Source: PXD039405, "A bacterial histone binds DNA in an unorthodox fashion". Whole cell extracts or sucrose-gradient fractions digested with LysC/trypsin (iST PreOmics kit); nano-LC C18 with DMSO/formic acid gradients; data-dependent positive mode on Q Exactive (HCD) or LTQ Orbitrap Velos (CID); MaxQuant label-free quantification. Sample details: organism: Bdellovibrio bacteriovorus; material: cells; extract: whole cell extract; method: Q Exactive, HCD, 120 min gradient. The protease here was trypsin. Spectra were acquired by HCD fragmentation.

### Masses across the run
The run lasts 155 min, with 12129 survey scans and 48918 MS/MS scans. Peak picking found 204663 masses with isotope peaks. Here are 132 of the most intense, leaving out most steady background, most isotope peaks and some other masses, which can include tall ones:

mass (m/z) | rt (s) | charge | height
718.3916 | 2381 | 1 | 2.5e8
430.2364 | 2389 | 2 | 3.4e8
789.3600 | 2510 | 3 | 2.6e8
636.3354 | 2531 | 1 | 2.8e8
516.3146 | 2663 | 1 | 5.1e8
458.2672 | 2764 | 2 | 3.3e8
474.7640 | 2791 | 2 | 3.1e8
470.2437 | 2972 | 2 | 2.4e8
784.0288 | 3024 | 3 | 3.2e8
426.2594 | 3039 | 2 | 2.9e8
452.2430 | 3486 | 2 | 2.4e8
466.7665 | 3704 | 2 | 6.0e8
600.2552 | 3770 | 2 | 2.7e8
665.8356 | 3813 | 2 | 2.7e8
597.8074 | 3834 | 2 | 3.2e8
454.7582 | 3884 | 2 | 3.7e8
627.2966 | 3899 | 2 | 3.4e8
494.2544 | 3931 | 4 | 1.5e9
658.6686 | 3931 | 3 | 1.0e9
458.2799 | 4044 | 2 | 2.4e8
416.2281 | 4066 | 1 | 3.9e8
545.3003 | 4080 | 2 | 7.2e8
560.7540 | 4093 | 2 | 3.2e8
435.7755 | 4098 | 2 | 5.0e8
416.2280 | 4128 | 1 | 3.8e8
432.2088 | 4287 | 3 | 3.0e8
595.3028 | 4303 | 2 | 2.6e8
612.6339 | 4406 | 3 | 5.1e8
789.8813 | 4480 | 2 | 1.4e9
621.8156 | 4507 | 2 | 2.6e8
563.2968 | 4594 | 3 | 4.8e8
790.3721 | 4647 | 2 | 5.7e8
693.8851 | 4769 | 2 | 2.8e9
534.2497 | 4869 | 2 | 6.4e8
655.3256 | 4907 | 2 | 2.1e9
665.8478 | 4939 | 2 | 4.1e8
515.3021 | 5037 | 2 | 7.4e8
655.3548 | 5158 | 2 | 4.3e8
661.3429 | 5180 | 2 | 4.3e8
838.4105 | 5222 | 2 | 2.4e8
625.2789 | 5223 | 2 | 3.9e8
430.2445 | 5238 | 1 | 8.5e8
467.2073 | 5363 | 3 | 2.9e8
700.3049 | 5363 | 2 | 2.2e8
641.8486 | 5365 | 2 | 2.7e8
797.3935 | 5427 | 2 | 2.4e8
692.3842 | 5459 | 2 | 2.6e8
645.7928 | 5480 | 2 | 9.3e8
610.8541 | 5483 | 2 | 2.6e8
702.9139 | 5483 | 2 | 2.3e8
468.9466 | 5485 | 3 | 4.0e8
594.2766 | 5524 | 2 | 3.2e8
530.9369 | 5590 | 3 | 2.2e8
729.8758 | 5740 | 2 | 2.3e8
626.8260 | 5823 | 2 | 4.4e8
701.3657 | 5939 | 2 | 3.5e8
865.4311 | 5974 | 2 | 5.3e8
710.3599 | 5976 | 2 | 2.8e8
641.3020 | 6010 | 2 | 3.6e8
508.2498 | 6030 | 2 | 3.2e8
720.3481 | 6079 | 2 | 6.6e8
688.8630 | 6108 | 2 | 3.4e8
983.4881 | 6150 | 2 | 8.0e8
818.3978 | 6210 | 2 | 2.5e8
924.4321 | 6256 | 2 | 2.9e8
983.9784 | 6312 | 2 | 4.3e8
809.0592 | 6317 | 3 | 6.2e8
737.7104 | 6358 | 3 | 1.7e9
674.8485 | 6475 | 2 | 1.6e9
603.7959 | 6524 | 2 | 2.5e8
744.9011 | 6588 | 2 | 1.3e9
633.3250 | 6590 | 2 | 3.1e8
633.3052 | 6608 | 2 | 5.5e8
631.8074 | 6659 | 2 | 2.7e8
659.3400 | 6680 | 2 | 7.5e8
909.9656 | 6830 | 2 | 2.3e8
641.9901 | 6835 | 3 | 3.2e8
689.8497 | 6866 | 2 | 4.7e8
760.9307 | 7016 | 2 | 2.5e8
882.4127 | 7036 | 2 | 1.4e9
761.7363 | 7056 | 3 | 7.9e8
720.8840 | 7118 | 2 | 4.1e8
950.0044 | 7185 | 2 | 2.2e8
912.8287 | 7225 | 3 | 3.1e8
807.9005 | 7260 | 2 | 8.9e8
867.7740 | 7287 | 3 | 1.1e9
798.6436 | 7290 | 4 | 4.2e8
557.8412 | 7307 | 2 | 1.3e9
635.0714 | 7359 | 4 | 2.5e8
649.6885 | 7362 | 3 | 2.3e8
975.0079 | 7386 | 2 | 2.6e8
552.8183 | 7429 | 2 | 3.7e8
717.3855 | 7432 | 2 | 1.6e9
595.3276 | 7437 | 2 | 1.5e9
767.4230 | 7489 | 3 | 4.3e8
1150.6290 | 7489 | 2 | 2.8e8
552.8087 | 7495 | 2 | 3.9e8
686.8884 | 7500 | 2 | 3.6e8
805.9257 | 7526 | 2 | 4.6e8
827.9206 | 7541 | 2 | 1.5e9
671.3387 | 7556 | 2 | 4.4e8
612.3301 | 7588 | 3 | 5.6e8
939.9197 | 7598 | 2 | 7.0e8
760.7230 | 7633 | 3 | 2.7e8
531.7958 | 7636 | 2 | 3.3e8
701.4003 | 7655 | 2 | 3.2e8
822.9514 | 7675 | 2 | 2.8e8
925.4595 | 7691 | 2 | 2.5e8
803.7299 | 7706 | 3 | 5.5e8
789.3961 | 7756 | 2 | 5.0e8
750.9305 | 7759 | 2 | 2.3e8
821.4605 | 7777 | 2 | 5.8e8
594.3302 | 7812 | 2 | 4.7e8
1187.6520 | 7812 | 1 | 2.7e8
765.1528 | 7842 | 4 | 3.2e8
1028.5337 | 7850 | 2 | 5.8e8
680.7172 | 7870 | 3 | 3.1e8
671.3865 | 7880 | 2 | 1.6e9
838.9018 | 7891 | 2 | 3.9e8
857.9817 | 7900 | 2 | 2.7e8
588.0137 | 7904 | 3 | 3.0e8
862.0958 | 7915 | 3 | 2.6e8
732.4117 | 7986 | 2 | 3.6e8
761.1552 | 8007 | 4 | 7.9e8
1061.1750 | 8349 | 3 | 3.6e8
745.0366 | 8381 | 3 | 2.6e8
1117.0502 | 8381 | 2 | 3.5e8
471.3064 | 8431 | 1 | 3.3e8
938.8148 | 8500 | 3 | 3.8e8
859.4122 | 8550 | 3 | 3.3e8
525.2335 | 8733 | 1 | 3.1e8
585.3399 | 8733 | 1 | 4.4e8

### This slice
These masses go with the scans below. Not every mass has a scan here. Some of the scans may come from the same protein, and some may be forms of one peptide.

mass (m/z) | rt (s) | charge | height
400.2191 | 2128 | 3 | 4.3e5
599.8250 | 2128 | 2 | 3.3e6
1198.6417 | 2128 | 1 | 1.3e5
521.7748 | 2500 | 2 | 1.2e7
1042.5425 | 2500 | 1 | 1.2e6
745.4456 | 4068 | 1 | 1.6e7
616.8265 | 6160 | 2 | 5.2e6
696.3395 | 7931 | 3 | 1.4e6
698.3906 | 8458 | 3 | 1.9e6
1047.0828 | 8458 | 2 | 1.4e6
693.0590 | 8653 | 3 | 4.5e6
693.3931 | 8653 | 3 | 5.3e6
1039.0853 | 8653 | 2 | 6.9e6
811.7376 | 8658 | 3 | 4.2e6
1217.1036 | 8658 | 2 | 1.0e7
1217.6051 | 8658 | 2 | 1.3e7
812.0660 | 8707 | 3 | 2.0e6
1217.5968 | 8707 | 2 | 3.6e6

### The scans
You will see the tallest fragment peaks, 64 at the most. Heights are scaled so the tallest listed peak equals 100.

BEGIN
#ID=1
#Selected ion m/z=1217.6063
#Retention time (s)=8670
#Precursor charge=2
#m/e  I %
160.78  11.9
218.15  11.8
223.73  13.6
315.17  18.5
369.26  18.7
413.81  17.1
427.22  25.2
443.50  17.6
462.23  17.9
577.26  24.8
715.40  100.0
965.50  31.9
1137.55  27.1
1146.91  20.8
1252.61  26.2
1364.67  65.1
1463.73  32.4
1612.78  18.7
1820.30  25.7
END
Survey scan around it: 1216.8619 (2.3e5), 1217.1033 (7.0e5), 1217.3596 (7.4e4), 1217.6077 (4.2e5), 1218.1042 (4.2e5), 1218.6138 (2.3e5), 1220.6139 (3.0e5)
Peptide: VDFSNLFFVLNGDSYPTLDAAK selected as M+1 (good, 90%)
Protein: Large-conductance mechanosensitive channel (mscL, Q6MRC6)
Assignments: 218.15 [y2], 315.17 [int SNL], 462.23 [int FSNL], 715.40 [y7], 965.50 [y9], 1137.55 [y11], 1364.67 [y13], 1463.73 [y14]

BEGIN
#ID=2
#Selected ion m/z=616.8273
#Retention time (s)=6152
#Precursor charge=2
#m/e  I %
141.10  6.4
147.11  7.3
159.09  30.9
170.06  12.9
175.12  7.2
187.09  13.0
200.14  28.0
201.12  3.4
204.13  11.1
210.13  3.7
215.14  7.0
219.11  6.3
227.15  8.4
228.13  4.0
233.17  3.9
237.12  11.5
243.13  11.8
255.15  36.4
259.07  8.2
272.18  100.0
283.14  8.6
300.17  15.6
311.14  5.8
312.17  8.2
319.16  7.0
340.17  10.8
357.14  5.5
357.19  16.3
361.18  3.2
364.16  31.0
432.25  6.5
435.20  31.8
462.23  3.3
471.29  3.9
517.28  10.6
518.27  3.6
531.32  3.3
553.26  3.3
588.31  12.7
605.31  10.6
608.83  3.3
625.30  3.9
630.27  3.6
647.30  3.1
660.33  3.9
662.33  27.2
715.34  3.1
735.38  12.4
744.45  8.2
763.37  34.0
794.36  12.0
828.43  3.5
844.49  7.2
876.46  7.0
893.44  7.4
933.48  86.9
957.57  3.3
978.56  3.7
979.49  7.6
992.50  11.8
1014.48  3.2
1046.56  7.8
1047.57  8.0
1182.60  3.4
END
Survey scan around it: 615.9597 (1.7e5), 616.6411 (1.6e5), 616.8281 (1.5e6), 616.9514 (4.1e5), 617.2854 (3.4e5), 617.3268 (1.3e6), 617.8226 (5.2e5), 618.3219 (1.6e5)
Peptide: WIGLTGGIAC[Carbamidomethyl]GK (firm, 99%)
Protein: Dephospho-CoA kinase (coaE, Q6MIK8)
Assignments: 147.11 [y1], 159.09 [immonium W], 204.13 [y2], 215.14 [int LT], 228.13 [int GGI], 272.18 [a2], 300.17 [b2], 357.19 [b3], 364.16 [y3], 435.20 [y4], 605.31 [y6], 662.33 [y7], 763.37 [y8], 876.46 [y9], 933.48 [y10], 1046.56 [y11], 1047.57 [y11 isotope]
Apparently also in the isolation window: IEVVFEDEVR (2+), giving 175.12 [y1], 243.13 [b2], 647.30 [y5], 794.36 [y6], 893.44 [y7], 992.50 [y8]

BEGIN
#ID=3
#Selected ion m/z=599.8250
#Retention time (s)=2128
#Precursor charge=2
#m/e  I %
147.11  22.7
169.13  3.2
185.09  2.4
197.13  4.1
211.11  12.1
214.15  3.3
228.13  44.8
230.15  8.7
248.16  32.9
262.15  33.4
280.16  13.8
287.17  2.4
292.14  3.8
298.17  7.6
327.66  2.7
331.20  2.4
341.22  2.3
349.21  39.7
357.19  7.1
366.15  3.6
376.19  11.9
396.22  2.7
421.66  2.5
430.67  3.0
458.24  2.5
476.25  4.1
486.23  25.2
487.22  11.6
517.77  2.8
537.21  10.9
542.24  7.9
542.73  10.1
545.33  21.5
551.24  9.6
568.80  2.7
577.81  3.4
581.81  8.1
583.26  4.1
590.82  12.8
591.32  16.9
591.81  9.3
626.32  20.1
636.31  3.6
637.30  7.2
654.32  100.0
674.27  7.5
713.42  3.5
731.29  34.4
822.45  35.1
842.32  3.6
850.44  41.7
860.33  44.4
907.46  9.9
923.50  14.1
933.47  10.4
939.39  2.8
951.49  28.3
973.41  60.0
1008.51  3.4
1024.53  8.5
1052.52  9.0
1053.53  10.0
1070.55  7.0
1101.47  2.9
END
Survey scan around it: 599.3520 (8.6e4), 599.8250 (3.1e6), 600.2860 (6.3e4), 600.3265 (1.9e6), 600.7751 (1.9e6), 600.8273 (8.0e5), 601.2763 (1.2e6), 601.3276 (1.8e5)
Peptide: RAEEPAPVTTK (firm, 99%)
Protein: Large-conductance mechanosensitive channel (mscL, Q6MRC6)
Assignments: 147.11 [y1], 169.13 [int PV-CO], 197.13 [int PV], 230.15 [y2-H2O], 248.16 [y2], 280.16 [int PVT-H2O], 292.14 [b5²⁺], 298.17 [int PVT], 327.66 [b6²⁺], 331.20 [y3-H2O], 349.21 [y3], 357.19 [b3], 376.19 [b7²⁺], 458.24 [a4], 476.25 [b9²⁺], 486.23 [b4], 517.77 [b10-H2O²⁺], 545.33 [y5], 590.82 [parent-H2O²⁺], 591.32 [parent-H2O²⁺ isotope], 626.32 [a6], 636.31 [b6-H2O], 637.30 [b6-NH3], 654.32 [b6], 713.42 [y7], 822.45 [a8], 850.44 [b8], 923.50 [a9], 933.47 [b9-H2O], 951.49 [b9], 1024.53 [y10-H2O]
Apparently also in the isolation window: VQIEGHC[Carbamidomethyl]DSR (2+), giving 228.13 [b2], 262.15 [y2], 341.22 [b3], 537.21 [y4], 674.27 [y5], 731.29 [y6], 860.33 [y7], 939.39 [b8], 973.41 [y8], 1101.47 [y9]

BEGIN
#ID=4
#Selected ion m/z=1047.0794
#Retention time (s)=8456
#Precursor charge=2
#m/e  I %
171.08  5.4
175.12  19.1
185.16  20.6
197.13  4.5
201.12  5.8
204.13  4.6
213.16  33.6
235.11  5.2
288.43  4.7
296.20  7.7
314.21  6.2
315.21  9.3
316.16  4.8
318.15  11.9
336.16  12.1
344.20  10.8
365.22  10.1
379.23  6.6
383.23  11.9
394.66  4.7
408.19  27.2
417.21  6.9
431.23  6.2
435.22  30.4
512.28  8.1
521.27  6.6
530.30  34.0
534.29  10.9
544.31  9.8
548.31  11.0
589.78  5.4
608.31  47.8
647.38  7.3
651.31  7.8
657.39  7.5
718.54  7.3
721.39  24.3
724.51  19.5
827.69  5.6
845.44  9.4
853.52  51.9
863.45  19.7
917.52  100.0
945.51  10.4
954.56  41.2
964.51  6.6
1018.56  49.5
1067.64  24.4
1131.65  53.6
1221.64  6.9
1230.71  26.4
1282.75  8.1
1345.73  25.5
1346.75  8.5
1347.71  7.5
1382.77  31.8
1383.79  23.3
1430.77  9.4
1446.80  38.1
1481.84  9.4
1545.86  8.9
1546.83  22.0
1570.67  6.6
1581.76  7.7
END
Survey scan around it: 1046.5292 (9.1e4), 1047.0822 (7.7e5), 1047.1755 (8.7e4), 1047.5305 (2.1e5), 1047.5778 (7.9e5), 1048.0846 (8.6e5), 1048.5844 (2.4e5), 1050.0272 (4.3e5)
Peptide: IVTSFVTDVLTPVLSLGM[Oxidation]GK (firm, 99%)
Protein: Large-conductance mechanosensitive channel (mscL, Q6MRC6)
Assignments: 185.16 [a2], 197.13 [int PV], 201.12 [int VT], 204.13 [y2], 213.16 [b2], 235.11 [int SF], 296.20 [b3-H2O], 314.21 [b3], 318.15 [int LGM[Oxidation]], 336.16 [int TSF], 344.20 [y4-CH4SO], 383.23 [b4-H2O], 408.19 [y4], 435.22 [int VTSF], 521.27 [y5], 530.30 [b5-H2O], 544.31 [y6-CH4SO], 548.31 [b5], 608.31 [y6], 647.38 [b6], 657.39 [y7-CH4SO], 721.39 [y7], 845.44 [b8-H2O], 853.52 [y9-CH4SO], 863.45 [b8], 917.52 [y9], 954.56 [y10-CH4SO], 1018.56 [y10], 1067.64 [y11-CH4SO], 1131.65 [y11], 1230.71 [y12], 1345.73 [y13], 1446.80 [y14], 1545.86 [y15]

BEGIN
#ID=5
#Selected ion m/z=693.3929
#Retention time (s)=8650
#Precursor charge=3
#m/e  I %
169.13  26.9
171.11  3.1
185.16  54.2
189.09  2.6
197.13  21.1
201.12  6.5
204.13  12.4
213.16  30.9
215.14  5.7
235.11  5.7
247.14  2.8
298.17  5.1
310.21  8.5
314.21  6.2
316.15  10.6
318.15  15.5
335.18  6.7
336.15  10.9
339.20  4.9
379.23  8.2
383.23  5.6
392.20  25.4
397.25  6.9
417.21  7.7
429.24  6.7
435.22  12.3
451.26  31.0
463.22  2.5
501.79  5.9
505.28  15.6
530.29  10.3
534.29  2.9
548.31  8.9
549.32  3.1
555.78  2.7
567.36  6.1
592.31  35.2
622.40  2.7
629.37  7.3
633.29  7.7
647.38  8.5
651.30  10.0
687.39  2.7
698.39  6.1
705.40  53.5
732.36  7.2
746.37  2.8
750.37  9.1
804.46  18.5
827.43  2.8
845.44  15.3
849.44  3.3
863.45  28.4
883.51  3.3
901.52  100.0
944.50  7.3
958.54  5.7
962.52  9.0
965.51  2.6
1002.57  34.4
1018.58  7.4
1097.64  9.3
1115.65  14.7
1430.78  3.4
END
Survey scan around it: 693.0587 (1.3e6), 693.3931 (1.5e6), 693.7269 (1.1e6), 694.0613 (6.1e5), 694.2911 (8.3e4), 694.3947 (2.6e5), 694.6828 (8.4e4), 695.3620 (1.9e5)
Peptide: IVTSFVTDVLTPVLSLGMGK selected as M+1 (firm, 99%)
Protein: Large-conductance mechanosensitive channel (mscL, Q6MRC6)
Assignments: 169.13 [int PV-CO], 171.11 [int LG], 185.16 [a2], 189.09 [int TS], 197.13 [int PV], 201.12 [int VT], 204.13 [y2], 213.16 [b2], 215.14 [int LT], 235.11 [int SF], 247.14 [int FV], 298.17 [int TPV], 310.21 [int PVL], 314.21 [b3], 316.15 [int VTD], 318.15 [y3-NH3], 335.18 [y3], 336.15 [int TSF], 383.23 [b4-H2O], 392.20 [y4], 397.25 [int PVLS], 435.22 [int VTSF], 451.26 [y9²⁺], 463.22 [int FVTD], 501.79 [y10²⁺], 505.28 [y5], 530.29 [b5-H2O], 548.31 [b5], 549.32 [y11-H2O²⁺], 592.31 [y6], 629.37 [b6-H2O], 647.38 [b6], 687.39 [parent-NH3³⁺], 705.40 [y7], 804.46 [y8], 845.44 [b8-H2O], 863.45 [b8], 883.51 [y9-H2O], 901.52 [y9], 944.50 [b9-H2O], 962.52 [b9], 1002.57 [y10], 1097.64 [y11-H2O], 1115.65 [y11], 1430.78 [y14]

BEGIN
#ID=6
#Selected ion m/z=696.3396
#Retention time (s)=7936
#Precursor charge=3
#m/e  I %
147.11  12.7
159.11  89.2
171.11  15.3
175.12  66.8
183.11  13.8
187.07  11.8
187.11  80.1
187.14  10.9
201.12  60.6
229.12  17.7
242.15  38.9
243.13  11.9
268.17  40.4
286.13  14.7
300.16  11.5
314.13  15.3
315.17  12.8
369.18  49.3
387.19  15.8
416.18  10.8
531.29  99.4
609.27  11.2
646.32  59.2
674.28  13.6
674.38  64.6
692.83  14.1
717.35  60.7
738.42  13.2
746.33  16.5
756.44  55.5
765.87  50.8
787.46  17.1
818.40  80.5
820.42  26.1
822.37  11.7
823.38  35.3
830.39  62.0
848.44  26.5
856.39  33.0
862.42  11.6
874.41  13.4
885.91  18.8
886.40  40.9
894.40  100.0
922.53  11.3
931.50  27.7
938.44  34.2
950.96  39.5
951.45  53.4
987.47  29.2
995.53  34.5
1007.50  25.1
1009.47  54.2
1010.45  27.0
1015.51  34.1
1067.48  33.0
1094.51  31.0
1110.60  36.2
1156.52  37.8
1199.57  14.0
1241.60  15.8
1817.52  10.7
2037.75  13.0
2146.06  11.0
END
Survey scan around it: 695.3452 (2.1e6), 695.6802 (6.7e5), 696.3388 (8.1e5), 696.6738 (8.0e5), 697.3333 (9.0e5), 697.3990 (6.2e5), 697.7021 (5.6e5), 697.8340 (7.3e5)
Peptide: SVIQEFGPEFLTADGALDR, carrying a sodium ion in place of a proton (+21.982 Da) at an undetermined site (good, 90%)
Protein: Dephospho-CoA kinase (coaE, Q6MIK8)
Assignments: 159.11 [a2], 175.12 [y1], 187.07 [int AD], 187.11 [b2], 201.12 [int LD-CO], 229.12 [int LD], 242.15 [int IQ], 300.16 [int ALD], 531.29 [y5], 646.32 [y6], 717.35 [y7], 765.87 [y14²⁺], 818.40 [y8], 830.39 [y15²⁺], 885.91 [y16-NH3²⁺], 894.40 [y16²⁺], 931.50 [y9], 950.96 [y17²⁺], 1009.47 [b9], 1156.52 [b10]

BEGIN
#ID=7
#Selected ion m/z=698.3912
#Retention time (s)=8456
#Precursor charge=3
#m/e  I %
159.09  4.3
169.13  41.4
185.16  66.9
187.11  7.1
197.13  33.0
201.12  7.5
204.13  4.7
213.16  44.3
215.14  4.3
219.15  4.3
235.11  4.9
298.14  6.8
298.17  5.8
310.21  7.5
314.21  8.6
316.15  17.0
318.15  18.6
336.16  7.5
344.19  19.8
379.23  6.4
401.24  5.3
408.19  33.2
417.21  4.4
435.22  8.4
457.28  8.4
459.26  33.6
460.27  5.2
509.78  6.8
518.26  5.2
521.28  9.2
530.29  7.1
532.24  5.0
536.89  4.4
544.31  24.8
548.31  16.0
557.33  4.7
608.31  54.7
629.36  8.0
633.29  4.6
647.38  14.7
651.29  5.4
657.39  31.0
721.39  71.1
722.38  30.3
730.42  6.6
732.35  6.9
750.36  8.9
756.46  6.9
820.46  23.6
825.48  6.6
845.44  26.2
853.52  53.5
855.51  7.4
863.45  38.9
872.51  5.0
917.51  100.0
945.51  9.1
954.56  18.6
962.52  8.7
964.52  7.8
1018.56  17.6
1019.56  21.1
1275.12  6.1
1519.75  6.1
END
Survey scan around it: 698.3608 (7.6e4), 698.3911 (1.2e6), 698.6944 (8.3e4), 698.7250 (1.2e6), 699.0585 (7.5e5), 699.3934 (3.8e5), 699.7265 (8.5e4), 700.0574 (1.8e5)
The same neutral mass as scan 4, at another charge and at about the same time. The peaks in common include that scan's b8, y2, y4, y5, y6, y7, y9 and y10.
Peptide: IVTSFVTDVLTPVLSLGM[Oxidation]GK (firm, 99%)
Protein: Large-conductance mechanosensitive channel (mscL, Q6MRC6)
Assignments: 169.13 [int PV-CO], 185.16 [a2], 187.11 [y2-NH3], 197.13 [int PV], 201.12 [int VT], 204.13 [y2], 213.16 [b2], 215.14 [int LT], 235.11 [int SF], 298.14 [int VTD-H2O], 298.17 [int TPV], 310.21 [int PVL], 314.21 [b3], 316.15 [int VTD], 318.15 [int TSF-H2O], 336.16 [int TSF], 344.19 [y4-CH4SO], 401.24 [b4], 408.19 [y4], 435.22 [int VTSF], 457.28 [y5-CH4SO], 459.26 [y9²⁺], 509.78 [y10²⁺], 521.28 [y5], 530.29 [b5-H2O], 544.31 [y6-CH4SO], 548.31 [b5], 557.33 [y11-H2O²⁺], 608.31 [y6], 629.36 [b6-H2O], 647.38 [b6], 657.39 [y7-CH4SO], 721.39 [y7], 730.42 [b7-H2O], 756.46 [y8-CH4SO], 820.46 [y8], 845.44 [b8-H2O], 853.52 [y9-CH4SO], 863.45 [b8], 917.51 [y9], 954.56 [y10-CH4SO], 962.52 [b9], 1018.56 [y10], 1019.56 [y10 isotope]

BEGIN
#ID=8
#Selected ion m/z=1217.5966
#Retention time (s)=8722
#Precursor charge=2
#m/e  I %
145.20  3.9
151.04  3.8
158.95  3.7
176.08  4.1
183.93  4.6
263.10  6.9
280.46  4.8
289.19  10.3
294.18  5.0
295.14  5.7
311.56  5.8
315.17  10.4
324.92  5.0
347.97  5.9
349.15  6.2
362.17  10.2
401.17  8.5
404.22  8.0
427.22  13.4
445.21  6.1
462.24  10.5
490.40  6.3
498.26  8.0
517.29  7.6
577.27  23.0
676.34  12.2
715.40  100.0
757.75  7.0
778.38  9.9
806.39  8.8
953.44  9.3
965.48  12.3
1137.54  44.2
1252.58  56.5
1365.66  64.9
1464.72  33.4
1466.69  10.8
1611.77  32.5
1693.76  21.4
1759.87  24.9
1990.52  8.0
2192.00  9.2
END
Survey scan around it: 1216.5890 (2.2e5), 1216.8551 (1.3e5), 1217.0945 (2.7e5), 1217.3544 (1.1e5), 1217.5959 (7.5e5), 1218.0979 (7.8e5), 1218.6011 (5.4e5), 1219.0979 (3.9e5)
Peptide: VDFSNLFFVLN[Deamidated]GDSYPTLDAAK (firm, 99%)
Protein: Large-conductance mechanosensitive channel (mscL, Q6MRC6)
Assignments: 263.10 [int DF], 289.19 [y3], 295.14 [int FF], 315.17 [int SNL], 349.15 [int FSN], 362.17 [b3], 401.17 [int LN[Deamidated]GD], 404.22 [y4], 427.22 [int PTLD], 462.24 [int FSNL], 498.26 [int PTLDA], 517.29 [y5], 676.34 [b6], 715.40 [y7], 806.39 [y15²⁺], 953.44 [b8-NH3], 965.48 [y9], 1137.54 [y11], 1252.58 [y12], 1365.66 [y13], 1464.72 [y14], 1611.77 [y15]

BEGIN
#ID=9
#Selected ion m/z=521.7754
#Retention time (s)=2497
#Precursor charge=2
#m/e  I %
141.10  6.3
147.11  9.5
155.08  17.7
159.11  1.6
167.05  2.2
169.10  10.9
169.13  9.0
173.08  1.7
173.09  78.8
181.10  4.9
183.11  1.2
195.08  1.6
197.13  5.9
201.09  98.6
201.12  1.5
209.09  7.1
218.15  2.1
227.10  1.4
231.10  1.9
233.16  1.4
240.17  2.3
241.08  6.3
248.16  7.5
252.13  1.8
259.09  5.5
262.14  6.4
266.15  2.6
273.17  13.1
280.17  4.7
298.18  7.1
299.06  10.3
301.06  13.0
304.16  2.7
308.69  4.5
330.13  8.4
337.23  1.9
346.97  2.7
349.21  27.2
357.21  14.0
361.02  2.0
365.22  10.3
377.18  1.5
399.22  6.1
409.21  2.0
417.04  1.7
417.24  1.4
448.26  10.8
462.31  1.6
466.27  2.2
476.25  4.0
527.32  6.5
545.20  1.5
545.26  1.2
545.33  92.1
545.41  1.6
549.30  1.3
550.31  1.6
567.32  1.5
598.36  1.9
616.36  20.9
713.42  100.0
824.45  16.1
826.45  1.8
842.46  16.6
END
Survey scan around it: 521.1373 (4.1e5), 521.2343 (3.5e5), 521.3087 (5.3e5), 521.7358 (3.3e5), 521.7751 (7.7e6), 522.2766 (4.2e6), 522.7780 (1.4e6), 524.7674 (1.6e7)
Relative to scan 3, this peptide measures about 156.10 Da lighter. Shared peaks include that scan's y1, y2, y3, y5 and y7. Moved by the same mass: that scan's b3 to 201.09 (b2 here), b4 to 330.13 (b3 here).
Peptide: AEEPAPVTTK (firm, 99%)
Protein: Large-conductance mechanosensitive channel (mscL, Q6MRC6)
Assignments: 141.10 [int PA-CO], 147.11 [y1], 169.10 [int PA], 169.13 [int PV-CO], 173.09 [a2], 183.11 [int VT-H2O], 197.13 [int PV], 201.09 [b2], 201.12 [int VT], 209.09 [int EP-H2O], 227.10 [int EP], 231.10 [int EE-CO], 241.08 [int EE-H2O], 248.16 [y2], 259.09 [int EE], 266.15 [int PAP], 273.17 [y5²⁺], 280.17 [int PVT-H2O], 298.18 [int PVT], 308.69 [y6²⁺], 330.13 [b3], 349.21 [y3], 357.21 [y7²⁺], 365.22 [int PAPV], 399.22 [int PVTT], 466.27 [int PAPVT], 527.32 [y5-H2O], 545.33 [y5], 567.32 [int PAPVTT], 598.36 [y6-H2O], 616.36 [y6], 713.42 [y7], 824.45 [y8-H2O], 842.46 [y8]

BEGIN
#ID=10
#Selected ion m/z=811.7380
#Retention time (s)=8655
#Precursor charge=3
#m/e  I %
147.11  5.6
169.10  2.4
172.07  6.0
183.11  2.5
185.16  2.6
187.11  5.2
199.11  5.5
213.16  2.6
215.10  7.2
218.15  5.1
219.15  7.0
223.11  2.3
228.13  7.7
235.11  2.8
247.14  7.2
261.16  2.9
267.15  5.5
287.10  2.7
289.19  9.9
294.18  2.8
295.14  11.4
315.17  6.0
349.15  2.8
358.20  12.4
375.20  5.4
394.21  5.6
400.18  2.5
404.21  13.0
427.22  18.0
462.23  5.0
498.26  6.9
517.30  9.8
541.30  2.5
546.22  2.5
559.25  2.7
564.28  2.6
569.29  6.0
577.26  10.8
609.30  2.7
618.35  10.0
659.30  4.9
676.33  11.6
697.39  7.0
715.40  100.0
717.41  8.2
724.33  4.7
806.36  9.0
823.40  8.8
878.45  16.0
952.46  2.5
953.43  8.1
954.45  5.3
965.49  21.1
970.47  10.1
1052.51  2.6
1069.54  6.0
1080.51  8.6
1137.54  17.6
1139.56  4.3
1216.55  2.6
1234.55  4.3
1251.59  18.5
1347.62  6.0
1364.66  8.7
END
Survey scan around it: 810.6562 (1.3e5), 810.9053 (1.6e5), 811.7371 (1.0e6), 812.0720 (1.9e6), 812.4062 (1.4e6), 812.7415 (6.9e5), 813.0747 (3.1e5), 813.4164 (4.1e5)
Compared with scan 8, this peptide measures about 0.99 Da lighter. Shared peaks include that scan's b6, y3, y4, y5, y7, y9 and y11. Shifted by that mass: scan 8's y12 to 1251.59, y13 to 1364.66.
Peptide: VDFSNLFFVLNGDSYPTLDAAK (firm, 99%)
Protein: Large-conductance mechanosensitive channel (mscL, Q6MRC6)
Assignments: 147.11 [y1], 172.07 [int NG], 185.16 [int VL-CO], 187.11 [a2], 199.11 [int PT], 213.16 [int VL], 215.10 [b2], 218.15 [y2], 219.15 [int FV-CO], 228.13 [int NL], 235.11 [int FS], 247.14 [int FV], 261.16 [int LF], 267.15 [int FF-CO], 287.10 [int NGD], 289.19 [y3], 295.14 [int FF], 315.17 [int SNL], 349.15 [int FSN], 358.20 [y7²⁺], 375.20 [int NLF], 394.21 [int FFV], 400.18 [int LNGD], 404.21 [y4], 427.22 [int PTLD], 462.23 [int FSNL], 498.26 [int PTLDA], 517.30 [y5], 546.22 [b5-NH3], 569.29 [int PTLDAA], 618.35 [y6], 659.30 [b6-NH3], 676.33 [b6], 697.39 [y7-H2O], 715.40 [y7], 806.36 [b7-NH3], 823.40 [b7], 878.45 [y8], 952.46 [b8-H2O], 953.43 [b8-NH3], 965.49 [y9], 970.47 [b8], 1052.51 [b9-NH3], 1069.54 [b9], 1080.51 [y10], 1137.54 [y11], 1234.55 [y12-NH3], 1251.59 [y12], 1347.62 [y13-NH3], 1364.66 [y13]

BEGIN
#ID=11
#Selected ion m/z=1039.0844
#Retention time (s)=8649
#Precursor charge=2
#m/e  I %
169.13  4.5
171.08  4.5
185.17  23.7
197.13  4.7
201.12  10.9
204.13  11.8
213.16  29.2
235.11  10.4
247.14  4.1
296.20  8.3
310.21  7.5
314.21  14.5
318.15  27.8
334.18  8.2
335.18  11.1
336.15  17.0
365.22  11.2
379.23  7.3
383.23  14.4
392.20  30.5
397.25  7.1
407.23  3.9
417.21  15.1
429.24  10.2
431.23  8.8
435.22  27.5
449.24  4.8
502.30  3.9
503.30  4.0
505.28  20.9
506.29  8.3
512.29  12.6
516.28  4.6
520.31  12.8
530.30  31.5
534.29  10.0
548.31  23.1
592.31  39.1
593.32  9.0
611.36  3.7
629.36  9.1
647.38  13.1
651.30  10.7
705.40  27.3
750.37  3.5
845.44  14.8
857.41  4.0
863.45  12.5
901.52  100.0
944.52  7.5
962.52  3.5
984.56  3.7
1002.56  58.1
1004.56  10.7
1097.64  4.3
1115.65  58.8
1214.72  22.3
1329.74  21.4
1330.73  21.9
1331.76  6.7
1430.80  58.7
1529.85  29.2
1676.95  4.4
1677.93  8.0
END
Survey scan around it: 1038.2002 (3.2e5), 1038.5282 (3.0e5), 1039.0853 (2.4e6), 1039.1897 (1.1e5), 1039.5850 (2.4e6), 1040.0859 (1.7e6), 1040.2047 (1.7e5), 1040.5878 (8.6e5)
Compared with scan 4, the neutral mass is about 15.99 Da lighter. The peaks in common include that scan's b2, b3, b5, b6, b8 and y2. Shifted by that mass: scan 4's y4 to 392.20, y5 to 505.28, y6 to 592.31, y7 to 705.40, y9 to 901.52.
Peptide: IVTSFVTDVLTPVLSLGMGK (firm, 99%)
Protein: Large-conductance mechanosensitive channel (mscL, Q6MRC6)
Assignments: 169.13 [int PV-CO], 185.17 [a2], 197.13 [int PV], 201.12 [int VT], 204.13 [y2], 213.16 [b2], 235.11 [int SF], 247.14 [int FV], 296.20 [b3-H2O], 310.21 [int PVL], 314.21 [b3], 318.15 [y3-NH3], 334.18 [int SFV], 335.18 [y3], 336.15 [int TSF], 383.23 [b4-H2O], 392.20 [y4], 397.25 [int PVLS], 435.22 [int VTSF], 505.28 [y5], 520.31 [a5], 530.30 [b5-H2O], 548.31 [b5], 592.31 [y6], 629.36 [b6-H2O], 647.38 [b6], 705.40 [y7], 845.44 [b8-H2O], 863.45 [b8], 901.52 [y9], 944.52 [b9-H2O], 962.52 [b9], 984.56 [y10-H2O], 1002.56 [y10], 1097.64 [y11-H2O], 1115.65 [y11], 1214.72 [y12], 1329.74 [y13], 1430.80 [y14], 1529.85 [y15]

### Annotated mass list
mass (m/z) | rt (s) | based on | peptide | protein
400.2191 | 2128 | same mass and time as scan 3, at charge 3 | RAEEPAPVTTK | mscL
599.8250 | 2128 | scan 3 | RAEEPAPVTTK | mscL
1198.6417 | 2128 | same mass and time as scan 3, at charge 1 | RAEEPAPVTTK | mscL
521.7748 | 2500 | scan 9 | AEEPAPVTTK | mscL
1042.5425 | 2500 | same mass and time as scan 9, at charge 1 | AEEPAPVTTK | mscL
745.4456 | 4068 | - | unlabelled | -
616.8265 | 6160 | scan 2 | WIGLTGGIAC[Carbamidomethyl]GK | coaE
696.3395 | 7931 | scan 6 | SVIQEFGPEFLTADGALDR plus a sodium ion in place of a proton (+21.982 Da), site not determined | coaE
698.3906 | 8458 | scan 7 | IVTSFVTDVLTPVLSLGM[Oxidation]GK | mscL
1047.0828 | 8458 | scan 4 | IVTSFVTDVLTPVLSLGM[Oxidation]GK | mscL
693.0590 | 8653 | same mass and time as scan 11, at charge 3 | IVTSFVTDVLTPVLSLGMGK | mscL
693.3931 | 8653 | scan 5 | IVTSFVTDVLTPVLSLGMGK selected as M+1 | mscL
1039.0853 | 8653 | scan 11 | IVTSFVTDVLTPVLSLGMGK | mscL
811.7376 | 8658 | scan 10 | VDFSNLFFVLNGDSYPTLDAAK | mscL
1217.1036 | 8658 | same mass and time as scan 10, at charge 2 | VDFSNLFFVLNGDSYPTLDAAK | mscL
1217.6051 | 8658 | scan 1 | VDFSNLFFVLNGDSYPTLDAAK selected as M+1 | mscL
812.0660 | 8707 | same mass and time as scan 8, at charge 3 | VDFSNLFFVLN[Deamidated]GDSYPTLDAAK | mscL
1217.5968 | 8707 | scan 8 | VDFSNLFFVLN[Deamidated]GDSYPTLDAAK | mscL

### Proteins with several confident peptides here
- Scans 1, 3, 4, 5, 7, 8, 9, 10 and 11: 4 peptides of Large-conductance mechanosensitive channel (mscL, Q6MRC6). These scans cover residues 30-71 and 109-119 of its 144 residues.
- Scans 2 and 6: 2 peptides of Dephospho-CoA kinase (coaE, Q6MIK8). These scans cover residues 3-14 and 48-66 of its 201 residues.